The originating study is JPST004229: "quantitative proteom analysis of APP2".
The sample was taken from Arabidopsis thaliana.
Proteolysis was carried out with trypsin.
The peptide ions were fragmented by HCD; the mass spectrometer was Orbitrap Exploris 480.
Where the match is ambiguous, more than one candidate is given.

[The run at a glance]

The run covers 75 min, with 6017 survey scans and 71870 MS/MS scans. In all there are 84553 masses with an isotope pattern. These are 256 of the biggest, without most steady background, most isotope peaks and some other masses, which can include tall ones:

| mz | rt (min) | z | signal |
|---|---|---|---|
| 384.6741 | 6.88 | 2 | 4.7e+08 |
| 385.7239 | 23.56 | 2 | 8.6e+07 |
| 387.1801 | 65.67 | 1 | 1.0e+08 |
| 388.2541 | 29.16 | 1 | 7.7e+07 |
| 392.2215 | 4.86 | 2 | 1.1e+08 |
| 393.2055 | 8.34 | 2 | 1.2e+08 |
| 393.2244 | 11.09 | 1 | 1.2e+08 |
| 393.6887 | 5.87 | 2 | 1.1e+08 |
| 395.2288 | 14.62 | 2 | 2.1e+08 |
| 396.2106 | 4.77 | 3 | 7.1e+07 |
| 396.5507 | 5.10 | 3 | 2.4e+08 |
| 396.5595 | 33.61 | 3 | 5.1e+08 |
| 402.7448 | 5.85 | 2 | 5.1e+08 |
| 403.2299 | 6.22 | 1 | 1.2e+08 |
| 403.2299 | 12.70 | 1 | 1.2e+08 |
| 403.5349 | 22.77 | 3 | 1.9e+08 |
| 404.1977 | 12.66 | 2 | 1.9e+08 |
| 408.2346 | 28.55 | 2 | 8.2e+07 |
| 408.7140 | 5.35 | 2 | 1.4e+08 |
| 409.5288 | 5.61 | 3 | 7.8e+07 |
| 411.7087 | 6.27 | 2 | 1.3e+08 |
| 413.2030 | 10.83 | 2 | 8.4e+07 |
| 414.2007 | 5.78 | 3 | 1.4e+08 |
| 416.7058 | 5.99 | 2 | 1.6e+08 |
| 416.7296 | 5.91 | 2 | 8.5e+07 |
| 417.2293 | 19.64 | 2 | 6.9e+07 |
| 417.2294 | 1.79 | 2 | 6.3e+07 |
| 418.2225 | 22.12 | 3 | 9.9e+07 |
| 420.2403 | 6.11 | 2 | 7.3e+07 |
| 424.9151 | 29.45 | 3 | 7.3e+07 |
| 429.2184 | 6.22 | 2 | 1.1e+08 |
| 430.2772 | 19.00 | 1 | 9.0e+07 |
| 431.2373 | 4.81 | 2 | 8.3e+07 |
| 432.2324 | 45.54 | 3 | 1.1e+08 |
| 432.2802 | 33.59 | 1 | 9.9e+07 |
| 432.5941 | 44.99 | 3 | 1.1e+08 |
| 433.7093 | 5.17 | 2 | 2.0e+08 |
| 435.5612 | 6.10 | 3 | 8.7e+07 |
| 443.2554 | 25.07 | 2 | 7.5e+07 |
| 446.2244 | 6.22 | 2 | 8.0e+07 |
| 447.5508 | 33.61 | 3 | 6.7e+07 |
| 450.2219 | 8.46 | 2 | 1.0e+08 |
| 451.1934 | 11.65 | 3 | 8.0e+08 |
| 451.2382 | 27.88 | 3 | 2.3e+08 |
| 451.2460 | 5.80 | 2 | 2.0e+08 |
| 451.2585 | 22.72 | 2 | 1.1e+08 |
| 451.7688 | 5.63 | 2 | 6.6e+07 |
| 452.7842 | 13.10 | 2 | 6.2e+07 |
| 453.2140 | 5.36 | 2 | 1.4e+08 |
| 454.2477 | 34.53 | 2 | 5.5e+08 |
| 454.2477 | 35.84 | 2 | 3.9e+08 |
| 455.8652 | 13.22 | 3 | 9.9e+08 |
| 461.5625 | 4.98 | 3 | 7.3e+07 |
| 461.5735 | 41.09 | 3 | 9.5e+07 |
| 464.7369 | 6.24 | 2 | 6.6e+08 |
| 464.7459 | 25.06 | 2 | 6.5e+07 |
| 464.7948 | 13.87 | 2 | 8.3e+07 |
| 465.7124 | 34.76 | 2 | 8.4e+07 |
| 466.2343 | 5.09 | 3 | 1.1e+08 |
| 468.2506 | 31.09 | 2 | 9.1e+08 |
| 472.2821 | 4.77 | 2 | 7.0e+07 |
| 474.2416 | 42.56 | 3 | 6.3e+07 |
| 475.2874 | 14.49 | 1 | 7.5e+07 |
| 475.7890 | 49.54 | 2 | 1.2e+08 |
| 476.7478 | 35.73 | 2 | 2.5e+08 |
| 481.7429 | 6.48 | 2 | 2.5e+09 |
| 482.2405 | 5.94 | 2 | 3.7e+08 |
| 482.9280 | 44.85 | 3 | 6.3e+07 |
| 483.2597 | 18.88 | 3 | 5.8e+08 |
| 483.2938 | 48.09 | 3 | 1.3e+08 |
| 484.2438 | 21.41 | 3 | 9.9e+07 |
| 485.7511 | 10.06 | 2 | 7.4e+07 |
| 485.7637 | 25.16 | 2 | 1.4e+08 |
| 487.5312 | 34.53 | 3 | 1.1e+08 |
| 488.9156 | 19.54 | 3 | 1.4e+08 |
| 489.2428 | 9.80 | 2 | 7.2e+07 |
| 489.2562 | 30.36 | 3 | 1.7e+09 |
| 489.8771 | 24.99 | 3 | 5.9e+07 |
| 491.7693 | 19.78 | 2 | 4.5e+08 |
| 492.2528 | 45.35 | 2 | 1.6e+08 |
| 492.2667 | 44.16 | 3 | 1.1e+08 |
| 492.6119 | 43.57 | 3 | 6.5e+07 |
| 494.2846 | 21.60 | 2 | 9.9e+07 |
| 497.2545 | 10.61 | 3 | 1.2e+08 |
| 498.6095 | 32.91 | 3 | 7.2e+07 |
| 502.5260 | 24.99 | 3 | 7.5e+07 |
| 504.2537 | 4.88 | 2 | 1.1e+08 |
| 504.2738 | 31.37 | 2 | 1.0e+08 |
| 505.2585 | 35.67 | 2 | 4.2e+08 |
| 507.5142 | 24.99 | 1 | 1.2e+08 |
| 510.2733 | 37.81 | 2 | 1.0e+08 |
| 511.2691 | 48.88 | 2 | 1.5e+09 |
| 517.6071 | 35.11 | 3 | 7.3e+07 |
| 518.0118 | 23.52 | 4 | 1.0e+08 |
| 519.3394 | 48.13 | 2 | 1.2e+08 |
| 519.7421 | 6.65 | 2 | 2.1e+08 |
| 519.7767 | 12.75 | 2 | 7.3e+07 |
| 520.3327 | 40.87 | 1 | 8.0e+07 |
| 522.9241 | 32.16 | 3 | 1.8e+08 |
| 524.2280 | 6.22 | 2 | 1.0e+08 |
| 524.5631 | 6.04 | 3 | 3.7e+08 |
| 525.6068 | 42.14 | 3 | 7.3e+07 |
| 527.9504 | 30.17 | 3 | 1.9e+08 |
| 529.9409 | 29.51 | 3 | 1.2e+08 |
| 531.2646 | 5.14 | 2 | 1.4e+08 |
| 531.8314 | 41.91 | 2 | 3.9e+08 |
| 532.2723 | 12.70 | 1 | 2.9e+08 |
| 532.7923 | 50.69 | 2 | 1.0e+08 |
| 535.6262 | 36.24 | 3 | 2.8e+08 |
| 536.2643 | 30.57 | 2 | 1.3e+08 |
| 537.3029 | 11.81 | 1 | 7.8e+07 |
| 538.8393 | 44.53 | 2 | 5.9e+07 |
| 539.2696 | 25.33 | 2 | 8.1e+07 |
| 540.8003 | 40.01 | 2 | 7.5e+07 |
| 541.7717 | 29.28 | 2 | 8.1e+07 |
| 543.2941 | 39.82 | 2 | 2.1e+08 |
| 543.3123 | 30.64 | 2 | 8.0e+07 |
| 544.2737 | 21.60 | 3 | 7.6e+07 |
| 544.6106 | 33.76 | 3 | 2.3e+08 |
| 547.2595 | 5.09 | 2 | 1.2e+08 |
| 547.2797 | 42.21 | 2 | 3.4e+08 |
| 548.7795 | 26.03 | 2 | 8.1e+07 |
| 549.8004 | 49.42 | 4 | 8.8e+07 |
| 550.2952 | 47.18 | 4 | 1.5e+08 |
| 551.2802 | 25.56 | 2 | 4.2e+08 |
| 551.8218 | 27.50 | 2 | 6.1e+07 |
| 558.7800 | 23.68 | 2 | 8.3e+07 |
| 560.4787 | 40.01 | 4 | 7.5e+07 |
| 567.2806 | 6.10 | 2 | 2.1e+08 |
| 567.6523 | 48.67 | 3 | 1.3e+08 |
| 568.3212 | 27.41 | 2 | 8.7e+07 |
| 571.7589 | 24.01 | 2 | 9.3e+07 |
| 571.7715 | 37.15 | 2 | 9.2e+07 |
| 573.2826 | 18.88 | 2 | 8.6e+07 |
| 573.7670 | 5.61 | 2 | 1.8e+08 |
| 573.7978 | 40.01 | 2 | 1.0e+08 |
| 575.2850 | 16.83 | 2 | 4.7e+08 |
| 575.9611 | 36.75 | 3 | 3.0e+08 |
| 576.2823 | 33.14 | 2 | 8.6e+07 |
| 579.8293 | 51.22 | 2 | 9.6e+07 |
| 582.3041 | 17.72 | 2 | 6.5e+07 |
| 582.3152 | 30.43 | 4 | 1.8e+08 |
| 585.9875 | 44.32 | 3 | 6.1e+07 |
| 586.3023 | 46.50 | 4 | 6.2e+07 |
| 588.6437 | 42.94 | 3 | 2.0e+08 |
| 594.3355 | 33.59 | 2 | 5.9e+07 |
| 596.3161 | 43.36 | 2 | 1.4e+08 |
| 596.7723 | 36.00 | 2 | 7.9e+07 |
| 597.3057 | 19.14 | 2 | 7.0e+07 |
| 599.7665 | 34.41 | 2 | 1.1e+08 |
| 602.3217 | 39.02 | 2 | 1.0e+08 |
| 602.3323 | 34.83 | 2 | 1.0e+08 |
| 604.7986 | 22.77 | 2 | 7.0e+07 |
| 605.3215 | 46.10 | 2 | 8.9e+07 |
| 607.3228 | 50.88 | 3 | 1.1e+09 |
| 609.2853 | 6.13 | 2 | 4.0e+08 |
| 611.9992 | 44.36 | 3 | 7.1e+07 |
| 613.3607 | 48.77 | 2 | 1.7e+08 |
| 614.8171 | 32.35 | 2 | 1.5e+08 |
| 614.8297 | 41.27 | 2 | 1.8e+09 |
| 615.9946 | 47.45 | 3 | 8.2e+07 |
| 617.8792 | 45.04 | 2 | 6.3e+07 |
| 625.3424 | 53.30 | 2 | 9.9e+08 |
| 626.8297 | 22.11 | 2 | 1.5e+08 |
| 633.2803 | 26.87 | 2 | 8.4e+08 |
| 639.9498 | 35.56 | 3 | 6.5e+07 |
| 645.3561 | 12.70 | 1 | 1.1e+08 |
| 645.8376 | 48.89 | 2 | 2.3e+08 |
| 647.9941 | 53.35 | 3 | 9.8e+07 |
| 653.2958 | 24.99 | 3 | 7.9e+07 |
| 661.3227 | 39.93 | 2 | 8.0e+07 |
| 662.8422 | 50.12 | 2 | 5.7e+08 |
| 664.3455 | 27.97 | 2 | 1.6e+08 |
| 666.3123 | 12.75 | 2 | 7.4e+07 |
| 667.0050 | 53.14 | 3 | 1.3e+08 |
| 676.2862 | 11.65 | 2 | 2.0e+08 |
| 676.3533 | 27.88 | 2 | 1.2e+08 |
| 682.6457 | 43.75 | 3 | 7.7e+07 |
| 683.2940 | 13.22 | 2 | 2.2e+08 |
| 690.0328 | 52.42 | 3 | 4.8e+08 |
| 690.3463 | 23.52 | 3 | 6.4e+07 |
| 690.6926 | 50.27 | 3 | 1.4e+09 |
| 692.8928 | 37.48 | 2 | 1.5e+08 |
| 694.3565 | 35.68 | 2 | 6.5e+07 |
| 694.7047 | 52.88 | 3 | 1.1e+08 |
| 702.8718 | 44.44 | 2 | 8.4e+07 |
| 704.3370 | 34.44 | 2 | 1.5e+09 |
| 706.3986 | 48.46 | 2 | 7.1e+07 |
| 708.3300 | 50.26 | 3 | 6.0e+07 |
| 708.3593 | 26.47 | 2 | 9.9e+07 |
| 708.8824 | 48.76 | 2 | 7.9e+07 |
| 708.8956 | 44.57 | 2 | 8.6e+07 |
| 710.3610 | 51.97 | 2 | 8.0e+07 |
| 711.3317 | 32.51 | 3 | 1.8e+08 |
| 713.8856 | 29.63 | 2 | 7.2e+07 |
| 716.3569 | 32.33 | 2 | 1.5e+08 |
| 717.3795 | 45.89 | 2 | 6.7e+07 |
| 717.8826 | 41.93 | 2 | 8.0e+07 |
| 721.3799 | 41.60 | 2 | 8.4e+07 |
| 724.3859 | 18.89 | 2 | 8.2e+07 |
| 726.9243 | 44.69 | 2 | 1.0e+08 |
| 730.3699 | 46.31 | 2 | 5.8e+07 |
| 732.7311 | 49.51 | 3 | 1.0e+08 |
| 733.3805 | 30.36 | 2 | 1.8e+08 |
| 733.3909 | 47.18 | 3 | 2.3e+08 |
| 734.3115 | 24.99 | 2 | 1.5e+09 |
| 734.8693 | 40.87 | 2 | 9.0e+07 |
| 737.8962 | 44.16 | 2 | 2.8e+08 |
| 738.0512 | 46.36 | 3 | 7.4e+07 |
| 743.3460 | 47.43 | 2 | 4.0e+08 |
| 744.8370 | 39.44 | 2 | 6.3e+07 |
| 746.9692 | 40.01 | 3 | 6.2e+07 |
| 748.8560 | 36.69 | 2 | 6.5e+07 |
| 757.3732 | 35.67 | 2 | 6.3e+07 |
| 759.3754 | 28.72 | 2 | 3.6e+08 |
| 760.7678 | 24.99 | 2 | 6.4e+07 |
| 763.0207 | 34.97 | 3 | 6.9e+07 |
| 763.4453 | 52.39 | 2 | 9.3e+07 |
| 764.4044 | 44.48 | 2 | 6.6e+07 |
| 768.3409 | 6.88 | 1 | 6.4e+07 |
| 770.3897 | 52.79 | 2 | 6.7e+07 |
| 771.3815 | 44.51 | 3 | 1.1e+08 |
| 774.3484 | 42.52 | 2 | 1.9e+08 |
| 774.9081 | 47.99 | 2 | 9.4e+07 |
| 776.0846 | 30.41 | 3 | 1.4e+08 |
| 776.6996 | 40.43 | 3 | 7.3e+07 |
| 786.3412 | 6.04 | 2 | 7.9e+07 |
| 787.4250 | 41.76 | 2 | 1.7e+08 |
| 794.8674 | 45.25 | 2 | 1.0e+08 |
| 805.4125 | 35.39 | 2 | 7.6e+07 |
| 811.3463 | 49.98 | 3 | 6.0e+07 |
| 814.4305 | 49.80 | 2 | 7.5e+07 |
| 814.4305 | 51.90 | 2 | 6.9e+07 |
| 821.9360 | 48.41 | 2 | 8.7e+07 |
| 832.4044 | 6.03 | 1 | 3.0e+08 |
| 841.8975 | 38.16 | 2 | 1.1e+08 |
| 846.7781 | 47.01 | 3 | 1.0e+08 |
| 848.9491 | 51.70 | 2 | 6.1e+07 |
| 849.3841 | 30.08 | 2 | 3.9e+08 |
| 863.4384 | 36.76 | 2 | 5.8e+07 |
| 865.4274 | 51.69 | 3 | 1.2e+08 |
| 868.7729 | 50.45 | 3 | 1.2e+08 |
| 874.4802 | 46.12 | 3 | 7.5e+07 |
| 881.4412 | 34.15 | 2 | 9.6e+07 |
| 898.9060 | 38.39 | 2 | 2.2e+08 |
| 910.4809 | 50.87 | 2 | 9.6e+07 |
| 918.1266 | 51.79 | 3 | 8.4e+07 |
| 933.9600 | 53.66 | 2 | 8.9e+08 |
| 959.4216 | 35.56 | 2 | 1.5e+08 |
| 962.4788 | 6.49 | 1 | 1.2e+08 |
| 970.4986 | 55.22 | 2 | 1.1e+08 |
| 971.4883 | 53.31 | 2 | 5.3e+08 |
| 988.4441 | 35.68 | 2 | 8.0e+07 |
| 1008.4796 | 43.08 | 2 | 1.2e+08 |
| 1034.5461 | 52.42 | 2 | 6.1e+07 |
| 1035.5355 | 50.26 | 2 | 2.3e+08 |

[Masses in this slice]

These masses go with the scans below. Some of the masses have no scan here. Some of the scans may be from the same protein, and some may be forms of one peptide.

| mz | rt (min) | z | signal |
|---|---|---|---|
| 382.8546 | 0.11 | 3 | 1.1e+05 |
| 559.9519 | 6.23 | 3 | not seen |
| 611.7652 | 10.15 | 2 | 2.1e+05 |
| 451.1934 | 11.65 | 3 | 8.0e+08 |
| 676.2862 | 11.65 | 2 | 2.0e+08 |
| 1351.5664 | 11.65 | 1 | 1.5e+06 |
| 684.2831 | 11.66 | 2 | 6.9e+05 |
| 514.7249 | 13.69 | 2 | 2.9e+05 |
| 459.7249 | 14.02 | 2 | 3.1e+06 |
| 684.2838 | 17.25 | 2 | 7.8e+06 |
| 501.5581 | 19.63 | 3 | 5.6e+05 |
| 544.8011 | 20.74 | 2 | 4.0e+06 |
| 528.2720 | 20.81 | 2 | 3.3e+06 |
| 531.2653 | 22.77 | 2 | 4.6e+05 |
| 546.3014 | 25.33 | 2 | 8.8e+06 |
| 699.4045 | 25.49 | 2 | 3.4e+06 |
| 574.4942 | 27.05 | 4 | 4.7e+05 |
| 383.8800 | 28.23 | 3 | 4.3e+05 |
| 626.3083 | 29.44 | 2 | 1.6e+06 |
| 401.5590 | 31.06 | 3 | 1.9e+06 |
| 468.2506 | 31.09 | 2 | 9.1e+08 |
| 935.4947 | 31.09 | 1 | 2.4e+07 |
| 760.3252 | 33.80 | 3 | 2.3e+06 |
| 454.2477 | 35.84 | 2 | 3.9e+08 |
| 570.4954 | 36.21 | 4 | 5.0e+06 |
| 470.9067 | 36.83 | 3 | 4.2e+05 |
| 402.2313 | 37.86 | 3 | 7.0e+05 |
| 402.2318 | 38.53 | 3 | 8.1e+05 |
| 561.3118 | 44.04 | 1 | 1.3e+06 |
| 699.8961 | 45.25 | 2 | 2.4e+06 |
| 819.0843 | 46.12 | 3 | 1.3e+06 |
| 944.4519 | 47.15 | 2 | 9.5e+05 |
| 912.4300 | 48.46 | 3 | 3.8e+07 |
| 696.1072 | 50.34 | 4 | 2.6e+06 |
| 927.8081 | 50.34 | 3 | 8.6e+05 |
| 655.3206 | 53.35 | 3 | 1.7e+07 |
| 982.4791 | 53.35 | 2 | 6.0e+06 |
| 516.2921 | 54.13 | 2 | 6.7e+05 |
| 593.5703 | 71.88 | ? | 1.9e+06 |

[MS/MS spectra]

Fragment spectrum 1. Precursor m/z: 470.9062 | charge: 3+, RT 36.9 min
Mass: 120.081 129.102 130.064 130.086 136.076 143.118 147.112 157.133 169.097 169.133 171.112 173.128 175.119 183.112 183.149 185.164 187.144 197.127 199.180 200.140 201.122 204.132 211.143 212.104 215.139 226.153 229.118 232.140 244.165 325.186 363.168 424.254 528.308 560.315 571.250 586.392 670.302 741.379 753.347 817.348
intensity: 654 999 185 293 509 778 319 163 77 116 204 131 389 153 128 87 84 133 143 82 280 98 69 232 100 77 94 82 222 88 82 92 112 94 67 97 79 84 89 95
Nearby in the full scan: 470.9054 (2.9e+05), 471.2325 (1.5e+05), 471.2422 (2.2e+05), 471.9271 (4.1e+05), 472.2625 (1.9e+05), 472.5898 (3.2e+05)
Possible sequences:
1) GIPNLVM[Oxidation]VDDHGK, probability 99%
From: Probable nucleoredoxin 1 (At1g60420, O80763)
Peak identities:
129.10  y1-H2O
130.09  y1-NH3
143.12  a2
147.11  y1
171.11  b2
204.13  y2
325.19  int. IPN
424.25  int. PNLV
571.25  y5
670.30  y6
753.35  y7-CH4SO
817.35  y7

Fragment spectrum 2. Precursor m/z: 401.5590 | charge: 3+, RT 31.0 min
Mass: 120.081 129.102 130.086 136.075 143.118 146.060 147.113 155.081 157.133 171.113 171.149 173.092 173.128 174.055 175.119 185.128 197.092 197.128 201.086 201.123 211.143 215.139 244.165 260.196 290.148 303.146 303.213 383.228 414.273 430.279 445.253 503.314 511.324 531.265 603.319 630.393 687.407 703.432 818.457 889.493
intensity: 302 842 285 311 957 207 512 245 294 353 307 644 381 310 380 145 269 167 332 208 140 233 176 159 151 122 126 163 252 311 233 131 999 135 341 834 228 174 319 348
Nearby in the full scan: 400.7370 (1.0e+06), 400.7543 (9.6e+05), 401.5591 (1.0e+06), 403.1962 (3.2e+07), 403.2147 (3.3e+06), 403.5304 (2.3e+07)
Possible sequences:
1) AEIADSIKLDK, probability 99%
From: hypothetical protein (AT9943_LOCUS9383, A0A7G2EKA0)
Peak identities:
129.10  y1-H2O
130.09  y1-NH3
147.11  y1
173.09  a2
201.09  b2
445.25  y8²⁺
503.31  y4
703.43  y6
818.46  y7
889.49  y8

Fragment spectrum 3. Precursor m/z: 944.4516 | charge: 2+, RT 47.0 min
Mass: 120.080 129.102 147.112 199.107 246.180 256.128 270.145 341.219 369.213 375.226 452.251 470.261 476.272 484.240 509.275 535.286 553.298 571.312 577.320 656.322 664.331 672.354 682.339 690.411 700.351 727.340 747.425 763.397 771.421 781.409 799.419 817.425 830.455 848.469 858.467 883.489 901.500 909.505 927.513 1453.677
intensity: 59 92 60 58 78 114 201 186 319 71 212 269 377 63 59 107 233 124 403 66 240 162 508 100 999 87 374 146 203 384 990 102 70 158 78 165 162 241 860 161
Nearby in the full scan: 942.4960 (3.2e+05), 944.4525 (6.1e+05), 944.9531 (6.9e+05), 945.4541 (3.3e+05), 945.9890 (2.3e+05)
Possible sequences:
1) STVFPGGFSGEISSVSSDK, probability 60%
From: ER membrane protein complex subunit 1 (AT9943_LOCUS18901, A0A7G2FBW7), if the peptide is right
Peak identities:
120.08  immonium F
129.10  y1-H2O
147.11  y1
270.15  b3-H2O
727.34  y15²⁺
1453.68  y15

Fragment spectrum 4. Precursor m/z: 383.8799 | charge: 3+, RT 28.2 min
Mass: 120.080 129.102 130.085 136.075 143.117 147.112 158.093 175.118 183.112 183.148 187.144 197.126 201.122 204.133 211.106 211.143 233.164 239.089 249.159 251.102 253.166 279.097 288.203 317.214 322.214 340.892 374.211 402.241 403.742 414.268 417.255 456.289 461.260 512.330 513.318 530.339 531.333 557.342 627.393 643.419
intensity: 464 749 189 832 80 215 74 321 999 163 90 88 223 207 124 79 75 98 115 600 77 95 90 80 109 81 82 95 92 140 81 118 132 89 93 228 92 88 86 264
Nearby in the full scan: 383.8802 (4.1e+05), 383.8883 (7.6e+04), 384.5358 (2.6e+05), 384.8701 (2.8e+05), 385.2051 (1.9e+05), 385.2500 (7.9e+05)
Possible sequences:
1) EVDYLLRNK, probability 50%
2) EVDYLIRNK, probability 50%
The I/L forms fit the peaks equally well.
From: Ribulose bisphosphate carboxylase small subunit 1A, chloroplastic (RBCS-1A, P10795) (or a close relative)
Peak identities for the leading candidate:
129.10  y1-H2O
130.09  y1-NH3
136.08  immonium Y
147.11  y1
201.12  a2
211.11  b2-H2O
322.21  y5²⁺
403.74  y6²⁺
417.26  y3
461.26  y7²⁺
512.33  y4-H2O
530.34  y4
643.42  y5

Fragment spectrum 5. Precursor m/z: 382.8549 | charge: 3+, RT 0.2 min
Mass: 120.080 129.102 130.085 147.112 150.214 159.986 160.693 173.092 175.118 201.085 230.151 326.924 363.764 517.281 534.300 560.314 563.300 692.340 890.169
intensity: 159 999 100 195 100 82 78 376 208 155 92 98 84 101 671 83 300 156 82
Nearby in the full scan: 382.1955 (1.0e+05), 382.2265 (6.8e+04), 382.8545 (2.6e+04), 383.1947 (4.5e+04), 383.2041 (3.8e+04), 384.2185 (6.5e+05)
Possible sequences: not identified

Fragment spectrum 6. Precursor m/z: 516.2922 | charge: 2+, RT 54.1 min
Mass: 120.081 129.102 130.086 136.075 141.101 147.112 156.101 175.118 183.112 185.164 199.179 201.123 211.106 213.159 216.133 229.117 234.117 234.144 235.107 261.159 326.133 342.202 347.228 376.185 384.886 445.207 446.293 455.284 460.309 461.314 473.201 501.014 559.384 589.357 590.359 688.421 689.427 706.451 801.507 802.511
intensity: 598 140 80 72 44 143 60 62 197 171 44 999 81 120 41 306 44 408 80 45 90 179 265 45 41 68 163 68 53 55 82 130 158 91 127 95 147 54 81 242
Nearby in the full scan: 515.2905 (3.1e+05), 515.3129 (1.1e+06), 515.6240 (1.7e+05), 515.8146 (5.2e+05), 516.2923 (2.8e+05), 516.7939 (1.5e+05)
Possible sequences:
1) [Gln->pyro-Glu]-QVDFLVISK, probability 99%
From: Glycerophosphodiester phosphodiesterase GDPDL1 (GDPDL1, Q7Y208) (or a close relative)
Peak identities:
120.08  immonium F
129.10  y1-H2O
130.09  y1-NH3
147.11  y1
183.11  a2
185.16  int. LV-CO
201.12  int. IS
211.11  b2
213.16  int. LV
216.13  y2-H2O
234.14  y2
261.16  int. FL
326.13  b3
347.23  y3
376.19  int. DFL
445.21  a4
446.29  y4
473.20  b4
559.38  y5
689.43  y6-NH3
706.45  y6
Further peaks fit a co-eluting peptide: DILVELLSK (2+), giving b2 229.12, b3 342.20, y4 460.31, y5 589.36, y6 688.42, y7 801.51

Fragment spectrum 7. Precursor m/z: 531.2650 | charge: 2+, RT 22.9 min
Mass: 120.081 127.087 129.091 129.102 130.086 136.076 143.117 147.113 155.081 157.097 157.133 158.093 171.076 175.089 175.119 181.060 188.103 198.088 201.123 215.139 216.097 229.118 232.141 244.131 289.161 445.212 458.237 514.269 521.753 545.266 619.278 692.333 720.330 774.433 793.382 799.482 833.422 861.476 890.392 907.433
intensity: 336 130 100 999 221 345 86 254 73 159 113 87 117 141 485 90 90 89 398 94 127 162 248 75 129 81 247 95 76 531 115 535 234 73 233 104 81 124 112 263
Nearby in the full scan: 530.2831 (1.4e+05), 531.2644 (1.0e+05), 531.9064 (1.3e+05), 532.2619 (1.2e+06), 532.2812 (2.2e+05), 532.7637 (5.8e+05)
Possible sequences:
1) DLLTQSDNR, probability 98%
From: ADP-ribosylation factor GTPase-activating protein AGD12 (AGD12, Q9FVJ3)
Peak identities:
158.09  y1-NH3
175.12  y1
201.12  a2
229.12  b2
289.16  y2
619.28  y5
720.33  y6

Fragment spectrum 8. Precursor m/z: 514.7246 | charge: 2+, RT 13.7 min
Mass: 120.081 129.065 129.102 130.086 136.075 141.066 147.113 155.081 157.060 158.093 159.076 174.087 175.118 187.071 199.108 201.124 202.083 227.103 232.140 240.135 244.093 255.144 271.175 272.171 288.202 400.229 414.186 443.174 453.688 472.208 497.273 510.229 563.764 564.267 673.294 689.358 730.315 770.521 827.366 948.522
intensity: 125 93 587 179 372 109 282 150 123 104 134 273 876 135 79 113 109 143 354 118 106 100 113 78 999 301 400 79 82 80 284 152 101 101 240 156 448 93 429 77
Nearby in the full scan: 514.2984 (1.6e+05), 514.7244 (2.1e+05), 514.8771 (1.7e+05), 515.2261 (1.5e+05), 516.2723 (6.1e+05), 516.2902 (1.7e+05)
Possible sequences:
1) NSPGYYDGR, probability 99%
From: Ribulose bisphosphate carboxylase small subunit 1A, chloroplastic (RBCS-1A, P10795)
Peak identities:
136.08  immonium Y
155.08  int. PG
158.09  y1-NH3
174.09  a2
175.12  y1
202.08  b2
232.14  y2
414.19  y7²⁺
510.23  y4
673.29  y5
730.32  y6
827.37  y7

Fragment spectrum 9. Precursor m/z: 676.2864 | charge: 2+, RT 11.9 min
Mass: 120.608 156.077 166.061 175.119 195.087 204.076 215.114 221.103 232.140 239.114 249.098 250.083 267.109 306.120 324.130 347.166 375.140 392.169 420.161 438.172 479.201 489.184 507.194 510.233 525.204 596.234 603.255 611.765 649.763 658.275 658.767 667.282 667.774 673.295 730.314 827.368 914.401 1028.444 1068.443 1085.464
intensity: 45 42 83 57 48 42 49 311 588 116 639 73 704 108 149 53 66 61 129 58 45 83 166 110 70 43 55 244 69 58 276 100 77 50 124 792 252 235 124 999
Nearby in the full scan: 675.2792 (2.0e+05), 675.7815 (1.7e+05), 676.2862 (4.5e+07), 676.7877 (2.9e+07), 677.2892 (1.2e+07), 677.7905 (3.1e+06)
Relative to scan 8, this peptide measures about 323.12 Da heavier. The peaks in common include scan 8's y1, y2, y4, y5, y6 and y7. Moved by the same mass: that scan's b2 to 525.20 (b5 here).
Possible sequences:
1) EHGNSPGYYDGR, probability 99%
From: Ribulose bisphosphate carboxylase small subunit 1A, chloroplastic (RBCS-1A, P10795)
Peak identities:
175.12  y1
195.09  int. HG
215.11  y2-NH3
232.14  y2
239.11  a2
249.10  b2-H2O
267.11  b2
306.12  b3-H2O
324.13  b3
347.17  y3
420.16  b4-H2O
438.17  b4
507.19  b5-H2O
510.23  y4
525.20  b5
596.23  int. PGYYD
603.26  y11-NH3²⁺
611.77  y11²⁺
667.28  prec-H2O²⁺
667.77  prec-NH3²⁺
673.30  y5
730.31  y6
827.37  y7
914.40  y8
1028.44  y9
1068.44  y10-NH3
1085.46  y10

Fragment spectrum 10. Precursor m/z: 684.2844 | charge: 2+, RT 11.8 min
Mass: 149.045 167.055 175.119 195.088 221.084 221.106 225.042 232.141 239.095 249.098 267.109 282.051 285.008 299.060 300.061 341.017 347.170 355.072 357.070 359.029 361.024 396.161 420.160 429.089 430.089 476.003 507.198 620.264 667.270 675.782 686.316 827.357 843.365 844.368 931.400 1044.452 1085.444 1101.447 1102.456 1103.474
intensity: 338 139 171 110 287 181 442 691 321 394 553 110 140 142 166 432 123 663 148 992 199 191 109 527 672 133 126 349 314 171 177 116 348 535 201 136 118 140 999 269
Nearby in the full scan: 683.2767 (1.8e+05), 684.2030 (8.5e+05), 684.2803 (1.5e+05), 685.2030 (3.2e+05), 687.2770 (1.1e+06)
Against scan 9, this peptide measures about 16.00 Da heavier. The peaks in common include that scan's b2, y1, y2 and y3. Moved by the same mass: that scan's y7 to 843.37, y9 to 1044.45.
Possible sequences:
1) EHGNSP[Oxidation]GYYDGR, probability 70%
From: Ribulose bisphosphate carboxylase small subunit 1A, chloroplastic (RBCS-1A, P10795), if the peptide is right
Peak identities:
175.12  y1
232.14  y2
249.10  b2-H2O
267.11  b2
347.17  y3
396.16  int. HGNS
420.16  b4-H2O
507.20  b5-H2O
843.37  y7
1044.45  y9

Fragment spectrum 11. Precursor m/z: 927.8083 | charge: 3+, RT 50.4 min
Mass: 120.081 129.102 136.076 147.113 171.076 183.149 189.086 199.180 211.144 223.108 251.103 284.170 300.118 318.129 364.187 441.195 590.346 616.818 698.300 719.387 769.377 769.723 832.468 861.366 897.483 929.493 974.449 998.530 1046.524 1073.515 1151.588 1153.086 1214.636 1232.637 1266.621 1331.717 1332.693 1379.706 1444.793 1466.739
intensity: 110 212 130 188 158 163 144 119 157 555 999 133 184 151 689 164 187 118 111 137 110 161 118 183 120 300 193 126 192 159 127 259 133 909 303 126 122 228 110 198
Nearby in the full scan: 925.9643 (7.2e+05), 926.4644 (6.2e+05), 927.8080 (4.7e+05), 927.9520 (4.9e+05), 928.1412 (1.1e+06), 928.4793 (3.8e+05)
Possible sequences:
1) SYILPLDDEQYLVPHTSLVQDAHK, probability 90%
From: Glycerophosphodiester phosphodiesterase GDPDL1 (GDPDL1, Q7Y208)
Peak identities:
129.10  y1-H2O
136.08  immonium Y
147.11  y1
171.08  int. TS-H2O
183.15  int. LP-CO
189.09  int. TS
211.14  int. LP
223.11  a2
251.10  b2
284.17  y2
364.19  b3
616.82  y11²⁺
698.30  int. PLDDEQ
897.48  y8
998.53  y9
1046.52  b9
1153.09  y20²⁺
1214.64  y11-H2O
1232.64  y11
1331.72  y12
1444.79  y13

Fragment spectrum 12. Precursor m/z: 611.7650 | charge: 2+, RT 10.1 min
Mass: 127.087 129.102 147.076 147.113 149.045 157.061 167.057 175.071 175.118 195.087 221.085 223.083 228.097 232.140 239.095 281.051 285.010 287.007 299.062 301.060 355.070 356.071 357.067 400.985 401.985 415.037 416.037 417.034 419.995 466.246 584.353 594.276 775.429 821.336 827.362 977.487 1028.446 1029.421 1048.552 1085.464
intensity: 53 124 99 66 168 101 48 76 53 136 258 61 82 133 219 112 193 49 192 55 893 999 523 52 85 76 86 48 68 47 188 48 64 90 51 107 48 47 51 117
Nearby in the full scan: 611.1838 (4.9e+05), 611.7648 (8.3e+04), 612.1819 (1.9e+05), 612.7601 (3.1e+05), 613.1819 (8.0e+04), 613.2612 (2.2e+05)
Against scan 9, this peptide measures about 129.04 Da lighter. Shared peaks include that scan's y1, y2, y7, y9 and y10. Shifted by that mass: scan 9's b3 to 195.09 (b2 here).
Possible sequences:
1) HGNSPGYYDGR, probability 85%
From: Ribulose bisphosphate carboxylase small subunit 1A, chloroplastic (RBCS-1A, P10795)
Peak identities:
175.12  y1
195.09  b2
232.14  y2
827.36  y7
1028.45  y9
1085.46  y10

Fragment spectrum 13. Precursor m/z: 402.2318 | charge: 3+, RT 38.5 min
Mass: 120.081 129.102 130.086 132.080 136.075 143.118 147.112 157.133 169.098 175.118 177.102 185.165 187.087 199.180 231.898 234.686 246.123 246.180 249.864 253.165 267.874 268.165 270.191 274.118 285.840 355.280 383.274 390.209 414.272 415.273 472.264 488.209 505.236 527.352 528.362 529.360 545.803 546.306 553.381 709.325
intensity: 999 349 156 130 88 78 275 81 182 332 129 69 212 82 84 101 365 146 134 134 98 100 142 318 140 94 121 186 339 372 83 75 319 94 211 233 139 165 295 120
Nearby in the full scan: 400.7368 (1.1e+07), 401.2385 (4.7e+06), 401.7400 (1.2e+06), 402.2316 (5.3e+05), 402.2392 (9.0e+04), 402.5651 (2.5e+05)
Possible sequences:
1) IRIIGFDNTR, probability 99%
From: Ribulose bisphosphate carboxylase small subunit 1A, chloroplastic (RBCS-1A, P10795) (or a close relative)
Peak identities:
120.08  immonium F
175.12  y1
253.17  b2-NH3
270.19  b2
355.28  a3
383.27  b3
390.21  y3
488.21  y4-NH3
505.24  y4
553.38  b5
709.33  y6

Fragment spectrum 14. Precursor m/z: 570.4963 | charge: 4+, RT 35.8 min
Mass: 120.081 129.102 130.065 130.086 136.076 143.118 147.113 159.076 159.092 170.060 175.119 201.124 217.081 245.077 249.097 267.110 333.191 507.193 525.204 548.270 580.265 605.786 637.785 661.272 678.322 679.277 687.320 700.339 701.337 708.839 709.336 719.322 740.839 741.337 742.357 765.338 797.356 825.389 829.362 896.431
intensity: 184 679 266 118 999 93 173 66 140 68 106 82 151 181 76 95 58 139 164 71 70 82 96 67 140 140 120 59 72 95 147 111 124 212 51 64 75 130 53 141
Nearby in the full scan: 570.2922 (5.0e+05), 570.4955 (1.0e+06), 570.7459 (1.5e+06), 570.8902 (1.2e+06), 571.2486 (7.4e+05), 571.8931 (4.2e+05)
Possible sequences:
1) EHGNSPGYYDGRYW[Dioxidation]TMWK, probability 55%
2) EHGNSPGYYDGRYWTM[Dioxidation]WK, probability 30%
Same sequence; the site is what is uncertain.
From: Ribulose bisphosphate carboxylase small subunit 1A, chloroplastic (RBCS-1A, P10795)
Peak identities for the leading candidate:
129.10  y1-H2O
130.09  y1-NH3
136.08  immonium Y
147.11  y1
159.09  immonium W
249.10  b2-H2O
267.11  b2
333.19  y2
507.19  b5-H2O
525.20  b5
580.27  y8²⁺
637.79  y9²⁺
661.27  b7-H2O
679.28  b7
719.32  y10²⁺
765.34  y5-H2O
829.36  y12²⁺

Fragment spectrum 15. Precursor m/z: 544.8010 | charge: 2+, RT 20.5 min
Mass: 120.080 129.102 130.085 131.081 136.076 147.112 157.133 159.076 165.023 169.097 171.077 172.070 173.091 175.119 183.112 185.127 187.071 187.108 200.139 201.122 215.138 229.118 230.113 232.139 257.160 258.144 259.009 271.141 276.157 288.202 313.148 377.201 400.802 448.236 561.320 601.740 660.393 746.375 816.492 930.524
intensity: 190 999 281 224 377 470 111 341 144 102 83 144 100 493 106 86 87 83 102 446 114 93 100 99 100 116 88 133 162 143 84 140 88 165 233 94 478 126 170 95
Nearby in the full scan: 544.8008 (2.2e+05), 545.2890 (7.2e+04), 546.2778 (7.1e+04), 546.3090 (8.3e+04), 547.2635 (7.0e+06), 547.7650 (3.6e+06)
Possible sequences:
1) ASNGVVIATEK, probability 99%
From: Proteasome subunit alpha type-2-A (PAB1, O23708) (or a close relative)
Peak identities:
129.10  y1-H2O
130.09  y1-NH3
131.08  a2
147.11  y1
159.08  b2
258.14  y2-H2O
271.14  int. NGV
276.16  y2
377.20  y3
448.24  y4
561.32  y5
660.39  y6
816.49  y8
930.52  y9

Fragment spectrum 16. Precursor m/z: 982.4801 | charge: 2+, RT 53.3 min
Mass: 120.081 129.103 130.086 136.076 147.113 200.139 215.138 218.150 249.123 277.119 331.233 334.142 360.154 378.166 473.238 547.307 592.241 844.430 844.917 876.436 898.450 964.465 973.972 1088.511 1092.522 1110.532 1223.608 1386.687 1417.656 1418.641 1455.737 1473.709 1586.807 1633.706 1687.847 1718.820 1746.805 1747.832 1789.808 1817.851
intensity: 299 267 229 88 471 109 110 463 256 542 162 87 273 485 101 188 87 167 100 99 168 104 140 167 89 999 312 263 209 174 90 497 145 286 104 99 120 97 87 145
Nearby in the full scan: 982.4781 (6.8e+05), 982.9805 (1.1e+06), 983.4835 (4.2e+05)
Possible sequences:
1) FETLSYLPDLTDSELAK, carrying a sodium ion in place of a proton (+21.982 Da) at an undetermined site, probability 90%
From: Ribulose bisphosphate carboxylase small subunit 1A, chloroplastic (RBCS-1A, P10795)
Peak identities:
120.08  immonium F
129.10  y1-H2O
130.09  y1-NH3
136.08  immonium Y
147.11  y1
200.14  y2-H2O
215.14  int. TL
218.15  y2
249.12  a2
277.12  b2
331.23  y3
360.15  b3-H2O
378.17  b3
473.24  b4-H2O
547.31  y5
844.43  y15²⁺
898.45  y8
973.97  prec-NH3²⁺
1092.52  y10-H2O
1110.53  y10
1223.61  y11
1386.69  y12
1417.66  b12
1473.71  y13
1586.81  y14
1633.71  b14
1687.85  y15
1718.82  a15
1746.81  b15
1817.85  b16

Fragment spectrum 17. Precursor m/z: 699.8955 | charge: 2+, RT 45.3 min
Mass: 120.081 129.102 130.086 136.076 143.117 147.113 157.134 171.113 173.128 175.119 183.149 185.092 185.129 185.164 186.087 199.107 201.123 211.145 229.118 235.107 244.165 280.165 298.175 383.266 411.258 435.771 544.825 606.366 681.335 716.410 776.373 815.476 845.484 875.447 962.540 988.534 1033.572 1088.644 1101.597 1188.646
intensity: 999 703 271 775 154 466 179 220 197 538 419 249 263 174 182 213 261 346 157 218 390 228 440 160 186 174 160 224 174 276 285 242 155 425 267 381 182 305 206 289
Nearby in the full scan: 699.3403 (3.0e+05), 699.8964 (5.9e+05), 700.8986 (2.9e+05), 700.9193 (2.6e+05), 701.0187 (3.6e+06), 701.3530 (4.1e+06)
Possible sequences:
1) LPSILVDEASVQK, probability 99%
From: Proteasome subunit alpha type-2-A (PAB1, O23708) (or a close relative)
Peak identities:
129.10  y1-H2O
130.09  y1-NH3
147.11  y1
183.15  a2
211.15  b2
280.17  b3-H2O
298.18  b3
383.27  a4
411.26  b4
776.37  y7
875.45  y8
988.53  y9
1101.60  y10
1188.65  y11

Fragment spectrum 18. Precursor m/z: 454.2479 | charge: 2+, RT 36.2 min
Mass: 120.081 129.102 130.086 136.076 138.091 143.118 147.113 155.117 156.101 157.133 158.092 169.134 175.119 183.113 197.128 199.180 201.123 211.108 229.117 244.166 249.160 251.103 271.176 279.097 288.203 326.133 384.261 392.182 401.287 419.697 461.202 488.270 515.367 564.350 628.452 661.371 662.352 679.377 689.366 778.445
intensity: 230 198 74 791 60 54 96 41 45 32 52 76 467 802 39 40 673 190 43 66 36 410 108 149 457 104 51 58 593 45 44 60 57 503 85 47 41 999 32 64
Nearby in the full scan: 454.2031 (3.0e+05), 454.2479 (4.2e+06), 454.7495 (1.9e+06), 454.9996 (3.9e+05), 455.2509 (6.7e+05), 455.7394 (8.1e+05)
Possible sequences:
1) EVDYLLR, probability 50%
2) EVDYLIR, probability 50%
The I/L forms fit the peaks equally well.
From: Ribulose bisphosphate carboxylase small subunit 1A, chloroplastic (RBCS-1A, P10795) (or a close relative)
Peak identities for the leading candidate:
136.08  immonium Y
158.09  y1-NH3
175.12  y1
201.12  a2
211.11  b2-H2O
229.12  b2
251.10  int. DY-CO
271.18  y2-NH3
279.10  int. DY
288.20  y2
326.13  b3-H2O
384.26  y3-NH3
392.18  int. DYL
401.29  y3
564.35  y4
661.37  y5-H2O
662.35  y5-NH3
679.38  y5
778.45  y6

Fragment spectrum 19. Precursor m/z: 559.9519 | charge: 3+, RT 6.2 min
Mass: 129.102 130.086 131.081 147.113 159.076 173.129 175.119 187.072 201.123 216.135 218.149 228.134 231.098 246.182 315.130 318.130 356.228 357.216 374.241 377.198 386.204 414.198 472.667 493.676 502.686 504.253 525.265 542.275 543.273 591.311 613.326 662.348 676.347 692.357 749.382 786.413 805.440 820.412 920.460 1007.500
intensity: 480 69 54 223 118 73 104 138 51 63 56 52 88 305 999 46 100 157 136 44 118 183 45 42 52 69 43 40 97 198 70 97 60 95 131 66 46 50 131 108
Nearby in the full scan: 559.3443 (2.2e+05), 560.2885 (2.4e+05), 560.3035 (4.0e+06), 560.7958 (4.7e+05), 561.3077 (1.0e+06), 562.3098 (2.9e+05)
Possible sequences:
1) SKPASAAASSASAGTSQAK, probability 99%
From: Ubiquitin receptor RAD23c (RAD23C, Q84L31)
Peak identities:
129.10  y1-H2O
130.09  y1-NH3
147.11  y1
201.12  y2-NH3
216.14  b2
218.15  y2
377.20  b9-H2O²⁺
386.20  b9²⁺
525.27  b6-NH3
591.31  y6
613.33  b7
662.35  y7
749.38  y8
820.41  y9

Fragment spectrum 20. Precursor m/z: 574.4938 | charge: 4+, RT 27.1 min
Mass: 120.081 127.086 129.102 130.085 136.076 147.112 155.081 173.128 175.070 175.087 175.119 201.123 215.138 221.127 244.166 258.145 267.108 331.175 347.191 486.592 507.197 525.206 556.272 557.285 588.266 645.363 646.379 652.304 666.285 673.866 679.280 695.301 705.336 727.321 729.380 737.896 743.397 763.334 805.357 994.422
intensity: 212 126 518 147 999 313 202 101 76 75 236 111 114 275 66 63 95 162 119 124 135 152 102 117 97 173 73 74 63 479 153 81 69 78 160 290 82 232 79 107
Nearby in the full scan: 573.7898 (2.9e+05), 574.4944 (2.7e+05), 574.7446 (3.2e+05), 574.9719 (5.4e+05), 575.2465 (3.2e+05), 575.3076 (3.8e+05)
Possible sequences:
1) EHGNSPGYYDGRYWTM[Oxidation]W[Dioxidation]K, probability 15%
2) EHGNSPGYYDGRYW[Dioxidation]TM[Oxidation]WK, probability 15%
3) EHGNSPGYYDGRYW[Dioxidation]TMW[Oxidation]K, probability 10%
Same sequence; the site is what is uncertain.
From: Ribulose bisphosphate carboxylase small subunit 1A, chloroplastic (RBCS-1A, P10795), if the peptide is right
Peak identities for the leading candidate:
129.10  y1-H2O
130.09  y1-NH3
136.08  immonium Y
147.11  y1
267.11  b2
507.20  b5-H2O
525.21  b5
556.27  y8-CH4SO²⁺
588.27  y8²⁺
679.28  b7
727.32  y10²⁺

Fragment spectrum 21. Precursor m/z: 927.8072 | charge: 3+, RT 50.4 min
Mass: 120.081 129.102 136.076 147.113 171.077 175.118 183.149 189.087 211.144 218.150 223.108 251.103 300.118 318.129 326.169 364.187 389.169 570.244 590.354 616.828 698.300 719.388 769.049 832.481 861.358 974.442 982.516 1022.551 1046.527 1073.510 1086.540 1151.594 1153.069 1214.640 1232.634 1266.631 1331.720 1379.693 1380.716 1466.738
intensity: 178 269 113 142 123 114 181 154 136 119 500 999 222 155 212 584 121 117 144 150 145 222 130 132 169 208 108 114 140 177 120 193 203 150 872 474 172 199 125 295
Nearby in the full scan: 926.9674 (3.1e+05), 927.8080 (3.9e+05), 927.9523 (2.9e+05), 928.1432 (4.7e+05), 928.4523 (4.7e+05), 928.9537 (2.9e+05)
Same precursor as scan 11 and at about the same time. Shared peaks include that scan's b2, b3, y1, y11, y11²⁺, y12 and y20²⁺.
Possible sequences:
1) SYILPLDDEQYLVPHTSLVQDAHK, probability 90%
From: Glycerophosphodiester phosphodiesterase GDPDL1 (GDPDL1, Q7Y208)
Peak identities:
129.10  y1-H2O
136.08  immonium Y
147.11  y1
171.08  int. TS-H2O
183.15  int. LP-CO
189.09  int. TS
211.14  int. LP
223.11  a2
251.10  b2
326.17  int. PLD
364.19  b3
570.24  int. PLDDE
616.83  y11²⁺
698.30  int. PLDDEQ
1153.07  y20²⁺
1214.64  y11-H2O
1232.63  y11
1331.72  y12

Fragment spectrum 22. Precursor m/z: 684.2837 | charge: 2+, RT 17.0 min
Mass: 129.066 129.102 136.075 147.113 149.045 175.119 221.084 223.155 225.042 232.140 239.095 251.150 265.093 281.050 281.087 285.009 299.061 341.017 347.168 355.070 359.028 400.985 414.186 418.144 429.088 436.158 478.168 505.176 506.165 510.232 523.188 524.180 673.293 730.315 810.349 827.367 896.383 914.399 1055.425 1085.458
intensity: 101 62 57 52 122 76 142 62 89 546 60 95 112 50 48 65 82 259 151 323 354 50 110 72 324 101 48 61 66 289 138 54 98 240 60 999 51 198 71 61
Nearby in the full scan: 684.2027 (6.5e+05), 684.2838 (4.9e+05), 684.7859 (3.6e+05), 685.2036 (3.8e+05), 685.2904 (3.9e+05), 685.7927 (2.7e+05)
Relative to scan 9, this peptide measures about 15.99 Da heavier. Recurring here: scan 9's y2, y3, y4, y5, y6, y7, y8 and y10.
Possible sequences:
1) EH[Oxidation]GNSPGYYDGR, probability 75%
From: Ribulose bisphosphate carboxylase small subunit 1A, chloroplastic (RBCS-1A, P10795), if the peptide is right
Peak identities:
136.08  immonium Y
175.12  y1
232.14  y2
265.09  b2-H2O
347.17  y3
414.19  y7²⁺
436.16  b4-H2O
510.23  y4
523.19  b5-H2O
673.29  y5
730.32  y6
810.35  y7-NH3
827.37  y7
896.38  y8-H2O
914.40  y8
1085.46  y10

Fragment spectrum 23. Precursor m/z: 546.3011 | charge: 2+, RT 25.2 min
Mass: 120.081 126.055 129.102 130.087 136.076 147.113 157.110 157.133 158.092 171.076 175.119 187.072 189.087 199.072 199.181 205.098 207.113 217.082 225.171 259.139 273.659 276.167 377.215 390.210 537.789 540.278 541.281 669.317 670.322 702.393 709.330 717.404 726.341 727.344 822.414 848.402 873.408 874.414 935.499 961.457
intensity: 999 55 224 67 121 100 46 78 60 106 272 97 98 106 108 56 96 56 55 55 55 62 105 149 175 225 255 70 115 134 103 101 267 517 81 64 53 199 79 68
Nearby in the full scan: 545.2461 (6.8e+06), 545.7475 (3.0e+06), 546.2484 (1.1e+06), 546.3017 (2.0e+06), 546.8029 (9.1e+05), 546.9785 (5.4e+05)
Compared with scan 13, the neutral mass is about 113.09 Da lighter. Recurring here: that scan's y1, y3 and y6.
Possible sequences:
1) RIIGFDNTR, probability 99%
From: Ribulose bisphosphate carboxylase small subunit 1A, chloroplastic (RBCS-1A, P10795) (or a close relative)
Peak identities:
120.08  immonium F
157.11  y1-H2O
158.09  y1-NH3
175.12  y1
259.14  y2-NH3
276.17  y2
390.21  y3
537.79  prec-NH3²⁺
702.39  b6
709.33  y6
822.41  y7
935.50  y8

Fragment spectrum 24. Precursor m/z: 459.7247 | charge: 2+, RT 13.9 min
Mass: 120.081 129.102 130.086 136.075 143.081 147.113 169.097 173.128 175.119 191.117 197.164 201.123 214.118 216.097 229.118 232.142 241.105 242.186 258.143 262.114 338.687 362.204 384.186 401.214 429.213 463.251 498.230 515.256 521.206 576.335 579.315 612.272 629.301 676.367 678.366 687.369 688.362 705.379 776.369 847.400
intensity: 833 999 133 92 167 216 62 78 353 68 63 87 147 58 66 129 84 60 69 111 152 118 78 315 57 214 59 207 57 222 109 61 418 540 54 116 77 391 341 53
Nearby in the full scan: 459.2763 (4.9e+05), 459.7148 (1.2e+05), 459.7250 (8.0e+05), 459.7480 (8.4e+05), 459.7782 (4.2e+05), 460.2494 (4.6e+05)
Possible sequences:
1) AAFNNPER, probability 99%
From: Ubiquitin receptor RAD23c (RAD23C, Q84L31) (or a close relative)
Peak identities:
120.08  immonium F
143.08  b2
175.12  y1
384.19  y3-NH3
401.21  y3
498.23  y4-NH3
515.26  y4
612.27  y5-NH3
629.30  y5
776.37  y6
847.40  y7

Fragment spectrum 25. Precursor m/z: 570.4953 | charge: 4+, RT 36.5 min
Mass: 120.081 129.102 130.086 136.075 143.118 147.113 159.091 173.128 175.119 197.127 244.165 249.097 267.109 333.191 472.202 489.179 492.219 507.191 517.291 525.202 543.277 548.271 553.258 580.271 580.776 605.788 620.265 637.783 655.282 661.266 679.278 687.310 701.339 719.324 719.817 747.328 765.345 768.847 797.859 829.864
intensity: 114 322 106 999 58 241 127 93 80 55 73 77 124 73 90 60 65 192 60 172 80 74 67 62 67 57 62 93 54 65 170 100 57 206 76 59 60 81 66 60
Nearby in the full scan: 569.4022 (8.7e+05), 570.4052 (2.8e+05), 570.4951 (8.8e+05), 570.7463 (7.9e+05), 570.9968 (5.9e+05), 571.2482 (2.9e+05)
Possible sequences:
1) EHGNSPGYYDGRYW[Dioxidation]TMWK, probability 25%
2) EHGNSPGYYDGRYWTM[Dioxidation]WK, probability 10%
Same sequence; the site is what is uncertain.
From: Ribulose bisphosphate carboxylase small subunit 1A, chloroplastic (RBCS-1A, P10795), if the peptide is right
Peak identities for the leading candidate:
129.10  y1-H2O
130.09  y1-NH3
136.08  immonium Y
147.11  y1
159.09  immonium W
249.10  b2-H2O
267.11  b2
333.19  y2
492.22  int. YDGR
507.19  b5-H2O
525.20  b5
580.27  y8²⁺
580.78  y8²⁺ iso1
637.78  y9²⁺
661.27  b7-H2O
679.28  b7

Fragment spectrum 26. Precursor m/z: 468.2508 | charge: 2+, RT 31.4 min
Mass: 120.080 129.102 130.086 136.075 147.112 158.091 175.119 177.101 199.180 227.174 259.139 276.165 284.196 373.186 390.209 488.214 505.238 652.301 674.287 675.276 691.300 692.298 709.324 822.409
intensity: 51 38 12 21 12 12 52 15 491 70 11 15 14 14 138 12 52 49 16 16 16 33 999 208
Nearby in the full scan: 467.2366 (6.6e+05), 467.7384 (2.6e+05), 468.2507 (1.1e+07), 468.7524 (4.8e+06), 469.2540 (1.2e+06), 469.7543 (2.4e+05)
Compared with scan 23, this peptide measures about 156.10 Da lighter. Shared peaks include scan 23's y1, y2, y3, y6 and y7.
Possible sequences:
1) IIGFDNTR, probability 99%
From: Ribulose bisphosphate carboxylase small subunit 1A, chloroplastic (RBCS-1A, P10795) (or a close relative)
Peak identities:
120.08  immonium F
158.09  y1-NH3
175.12  y1
199.18  a2
227.17  b2
259.14  y2-NH3
276.17  y2
284.20  b3
373.19  y3-NH3
390.21  y3
488.21  y4-NH3
505.24  y4
652.30  y5
692.30  y6-NH3
709.32  y6
822.41  y7

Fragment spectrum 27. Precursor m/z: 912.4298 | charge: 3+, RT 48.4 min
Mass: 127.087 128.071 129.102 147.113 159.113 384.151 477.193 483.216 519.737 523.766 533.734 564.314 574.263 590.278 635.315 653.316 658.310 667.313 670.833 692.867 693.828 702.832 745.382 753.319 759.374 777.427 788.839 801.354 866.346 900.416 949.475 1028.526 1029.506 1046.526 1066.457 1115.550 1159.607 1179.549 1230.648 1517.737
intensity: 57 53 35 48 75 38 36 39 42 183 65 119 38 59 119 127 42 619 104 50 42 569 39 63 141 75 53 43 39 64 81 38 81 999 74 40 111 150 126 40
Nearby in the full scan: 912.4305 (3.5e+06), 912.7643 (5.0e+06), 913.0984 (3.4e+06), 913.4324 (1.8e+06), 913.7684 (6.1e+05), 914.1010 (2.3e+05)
Possible sequences: unassigned

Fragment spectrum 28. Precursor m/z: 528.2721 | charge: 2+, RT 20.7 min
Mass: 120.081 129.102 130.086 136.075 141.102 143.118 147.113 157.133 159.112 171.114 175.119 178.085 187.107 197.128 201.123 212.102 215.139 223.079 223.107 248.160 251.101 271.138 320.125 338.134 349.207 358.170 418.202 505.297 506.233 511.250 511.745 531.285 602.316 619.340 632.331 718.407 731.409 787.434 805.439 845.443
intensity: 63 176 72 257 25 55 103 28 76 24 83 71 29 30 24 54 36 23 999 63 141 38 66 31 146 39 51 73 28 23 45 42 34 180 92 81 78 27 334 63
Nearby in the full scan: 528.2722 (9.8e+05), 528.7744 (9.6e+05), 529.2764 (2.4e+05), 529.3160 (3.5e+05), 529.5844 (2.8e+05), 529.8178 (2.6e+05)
Possible sequences:
1) SYSVNGVTTK, probability 99%
From: Glycerophosphodiester phosphodiesterase GDPDL1 (GDPDL1, Q7Y208)
Peak identities:
129.10  y1-H2O
130.09  y1-NH3
136.08  immonium Y
147.11  y1
159.11  int. SV-CO
187.11  int. SV
201.12  int. VT
223.11  a2
248.16  y2
251.10  b2
271.14  int. VNG
320.13  b3-H2O
338.13  b3
349.21  y3
358.17  int. SVNG
505.30  y5
602.32  y6-NH3
619.34  y6
718.41  y7
787.43  y8-H2O
805.44  y8

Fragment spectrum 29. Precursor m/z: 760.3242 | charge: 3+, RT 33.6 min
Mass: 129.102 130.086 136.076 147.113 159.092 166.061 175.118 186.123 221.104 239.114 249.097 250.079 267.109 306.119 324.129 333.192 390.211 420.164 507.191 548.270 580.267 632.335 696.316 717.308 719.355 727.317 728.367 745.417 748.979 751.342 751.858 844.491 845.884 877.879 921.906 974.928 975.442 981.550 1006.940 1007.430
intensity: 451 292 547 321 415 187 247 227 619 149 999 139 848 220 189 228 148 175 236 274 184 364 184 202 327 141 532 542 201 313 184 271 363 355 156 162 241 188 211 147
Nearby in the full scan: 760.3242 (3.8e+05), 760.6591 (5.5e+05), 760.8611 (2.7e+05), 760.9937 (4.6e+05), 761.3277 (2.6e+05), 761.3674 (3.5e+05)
Possible sequences:
1) EHGNSPGYYDGRYW[Dioxidation]TMWK, probability 20%
2) EHGNSPGYYDGRYWTM[Dioxidation]WK, probability 15%
Same sequence; the site is what is uncertain.
From: Ribulose bisphosphate carboxylase small subunit 1A, chloroplastic (RBCS-1A, P10795), if the peptide is right
Peak identities for the leading candidate:
129.10  y1-H2O
130.09  y1-NH3
136.08  immonium Y
147.11  y1
159.09  immonium W
239.11  a2
249.10  b2-H2O
267.11  b2
306.12  b3-H2O
324.13  b3
333.19  y2
420.16  b4-H2O
507.19  b5-H2O
580.27  y8²⁺
717.31  y17³⁺
877.88  y13²⁺
1006.94  y16²⁺

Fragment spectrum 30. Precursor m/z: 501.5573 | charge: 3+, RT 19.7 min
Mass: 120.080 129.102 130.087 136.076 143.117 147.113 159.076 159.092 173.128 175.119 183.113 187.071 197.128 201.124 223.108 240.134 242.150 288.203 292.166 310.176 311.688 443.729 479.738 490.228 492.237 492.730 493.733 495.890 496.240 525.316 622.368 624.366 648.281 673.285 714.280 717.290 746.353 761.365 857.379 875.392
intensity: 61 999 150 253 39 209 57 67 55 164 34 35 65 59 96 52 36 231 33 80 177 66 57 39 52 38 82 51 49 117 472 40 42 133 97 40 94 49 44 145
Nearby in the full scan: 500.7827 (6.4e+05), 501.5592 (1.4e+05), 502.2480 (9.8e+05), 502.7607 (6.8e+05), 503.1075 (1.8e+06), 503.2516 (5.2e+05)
Possible sequences: no reliable match

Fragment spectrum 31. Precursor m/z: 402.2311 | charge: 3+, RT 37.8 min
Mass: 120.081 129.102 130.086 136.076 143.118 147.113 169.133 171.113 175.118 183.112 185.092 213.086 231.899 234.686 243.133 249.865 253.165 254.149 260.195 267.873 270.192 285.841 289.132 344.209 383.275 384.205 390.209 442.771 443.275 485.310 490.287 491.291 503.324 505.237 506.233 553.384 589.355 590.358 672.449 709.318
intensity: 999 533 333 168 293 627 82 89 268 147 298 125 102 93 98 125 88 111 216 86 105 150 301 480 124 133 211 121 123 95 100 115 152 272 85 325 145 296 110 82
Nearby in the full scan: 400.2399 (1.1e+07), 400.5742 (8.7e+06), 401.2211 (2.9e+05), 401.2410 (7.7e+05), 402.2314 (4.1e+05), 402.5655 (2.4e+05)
Same precursor as scan 13. Recurring here: scan 13's b2, b3, b5, y1, y3, y4 and y6.
Possible sequences:
1) IRIIGFDNTR, probability 99%
From: Ribulose bisphosphate carboxylase small subunit 1A, chloroplastic (RBCS-1A, P10795) (or a close relative)
Peak identities:
120.08  immonium F
175.12  y1
253.17  b2-NH3
270.19  b2
383.28  b3
390.21  y3
505.24  y4
553.38  b5
709.32  y6

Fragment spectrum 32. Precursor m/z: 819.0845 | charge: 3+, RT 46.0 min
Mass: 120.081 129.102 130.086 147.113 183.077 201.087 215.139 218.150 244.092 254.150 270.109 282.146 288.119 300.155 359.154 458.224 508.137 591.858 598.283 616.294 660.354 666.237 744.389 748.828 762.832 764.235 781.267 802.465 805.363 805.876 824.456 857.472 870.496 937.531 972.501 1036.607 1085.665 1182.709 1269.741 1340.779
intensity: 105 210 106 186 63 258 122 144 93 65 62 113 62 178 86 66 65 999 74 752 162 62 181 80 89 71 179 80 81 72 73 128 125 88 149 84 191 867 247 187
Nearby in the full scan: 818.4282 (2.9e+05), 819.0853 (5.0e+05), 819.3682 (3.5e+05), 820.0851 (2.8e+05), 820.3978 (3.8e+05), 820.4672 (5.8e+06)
Possible sequences:
1) EISSSDIGHSVVQVM[Oxidation]PLPITDSK, probability 60%
From: ER membrane protein complex subunit 1 (AT9943_LOCUS18901, A0A7G2FBW7), if the peptide is right
Peak identities:
129.10  y1-H2O
130.09  y1-NH3
147.11  y1
215.14  a2
660.35  y6
870.50  y8

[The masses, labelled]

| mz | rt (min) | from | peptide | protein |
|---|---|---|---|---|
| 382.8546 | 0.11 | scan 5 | not assigned | - |
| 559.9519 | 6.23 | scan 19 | SKPASAAASSASAGTSQAK | RAD23C |
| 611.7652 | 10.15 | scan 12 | HGNSPGYYDGR | RBCS-1A |
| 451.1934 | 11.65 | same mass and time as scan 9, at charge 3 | EHGNSPGYYDGR | RBCS-1A |
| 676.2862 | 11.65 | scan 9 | EHGNSPGYYDGR | RBCS-1A |
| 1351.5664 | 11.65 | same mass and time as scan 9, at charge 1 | EHGNSPGYYDGR | RBCS-1A |
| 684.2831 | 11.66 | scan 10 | EHGNSP[Oxidation]GYYDGR (uncertain) | RBCS-1A, if the peptide is right |
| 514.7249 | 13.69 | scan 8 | NSPGYYDGR | RBCS-1A |
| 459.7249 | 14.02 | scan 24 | AAFNNPER | RAD23C (or a close relative) |
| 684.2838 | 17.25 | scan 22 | EH[Oxidation]GNSPGYYDGR (uncertain) | RBCS-1A, if the peptide is right |
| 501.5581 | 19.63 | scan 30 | not assigned | - |
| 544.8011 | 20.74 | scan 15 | ASNGVVIATEK | PAB1 (or a close relative) |
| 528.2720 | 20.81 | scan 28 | SYSVNGVTTK | GDPDL1 |
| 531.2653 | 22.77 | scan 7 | DLLTQSDNR | AGD12 |
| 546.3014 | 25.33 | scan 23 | RIIGFDNTR | RBCS-1A (or a close relative) |
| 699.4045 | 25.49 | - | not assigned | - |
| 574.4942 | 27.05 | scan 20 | EHGNSPGYYDGRYWTM[Oxidation]W[Dioxidation]K (only a guess) | RBCS-1A, if the peptide is right |
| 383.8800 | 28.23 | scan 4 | EVDYLLRNK (I or L uncertain) | RBCS-1A (or a close relative) |
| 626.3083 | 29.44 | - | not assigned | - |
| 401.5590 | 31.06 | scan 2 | AEIADSIKLDK | hypothetical protein (A0A7G2EKA0) |
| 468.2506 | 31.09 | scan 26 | IIGFDNTR | RBCS-1A (or a close relative) |
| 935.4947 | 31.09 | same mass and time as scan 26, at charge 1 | IIGFDNTR | RBCS-1A (or a close relative) |
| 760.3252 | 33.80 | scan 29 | EHGNSPGYYDGRYW[Dioxidation]TMWK (only a guess) | RBCS-1A, if the peptide is right |
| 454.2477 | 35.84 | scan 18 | EVDYLLR (I or L uncertain) | RBCS-1A (or a close relative) |
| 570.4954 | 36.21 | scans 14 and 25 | EHGNSPGYYDGRYW[Dioxidation]TMWK (site uncertain) | RBCS-1A |
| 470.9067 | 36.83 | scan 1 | GIPNLVM[Oxidation]VDDHGK | At1g60420 |
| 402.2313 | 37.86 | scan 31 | IRIIGFDNTR | RBCS-1A (or a close relative) |
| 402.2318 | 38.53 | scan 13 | IRIIGFDNTR | RBCS-1A (or a close relative) |
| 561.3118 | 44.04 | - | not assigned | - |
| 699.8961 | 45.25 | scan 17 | LPSILVDEASVQK | PAB1 (or a close relative) |
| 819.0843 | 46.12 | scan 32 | EISSSDIGHSVVQVM[Oxidation]PLPITDSK (uncertain) | ER membrane protein complex subunit 1 (A0A7G2FBW7), if the peptide is right |
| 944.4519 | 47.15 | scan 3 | STVFPGGFSGEISSVSSDK (uncertain) | ER membrane protein complex subunit 1 (A0A7G2FBW7), if the peptide is right |
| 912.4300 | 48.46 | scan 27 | not assigned | - |
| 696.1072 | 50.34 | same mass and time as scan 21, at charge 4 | SYILPLDDEQYLVPHTSLVQDAHK | GDPDL1 |
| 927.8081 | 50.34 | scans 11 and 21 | SYILPLDDEQYLVPHTSLVQDAHK | GDPDL1 |
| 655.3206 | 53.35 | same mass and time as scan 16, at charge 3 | FETLSYLPDLTDSELAK plus a sodium ion in place of a proton (+21.982 Da), site not determined | RBCS-1A |
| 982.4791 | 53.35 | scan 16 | FETLSYLPDLTDSELAK plus a sodium ion in place of a proton (+21.982 Da), site not determined | RBCS-1A |
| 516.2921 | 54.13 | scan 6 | [Gln->pyro-Glu]-QVDFLVISK | GDPDL1 (or a close relative) |
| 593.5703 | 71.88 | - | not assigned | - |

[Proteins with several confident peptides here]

- Scans 4, 8, 9, 12, 13, 14, 16, 18, 23, 26 and 31: 10 peptides of Ribulose bisphosphate carboxylase small subunit 1A, chloroplastic (RBCS-1A, P10795). These scans cover residues 67-92, 109-126 and 154-163 of its 180 residues. 5 of the peptides could also come from a close relative. Scans 10, 20, 22, 25 and 29 may belong here too.
- Scans 6, 11, 21 and 28: 3 peptides of Glycerophosphodiester phosphodiesterase GDPDL1 (GDPDL1, Q7Y208). These scans cover residues 119-128, 273-296 and 363-371 of its 763 residues. 1 of the peptides could also come from a close relative.
- Scans 15 and 17: 2 peptides of Proteasome subunit alpha type-2-A (PAB1, O23708). These scans cover residues 40-50 and 52-64 of its 235 residues. Each could also come from a close relative.
- Scans 19 and 24: 2 peptides of Ubiquitin receptor RAD23c (RAD23C, Q84L31). These scans cover residues 77-95 and 213-220 of its 419 residues. 1 of the peptides could also come from a close relative.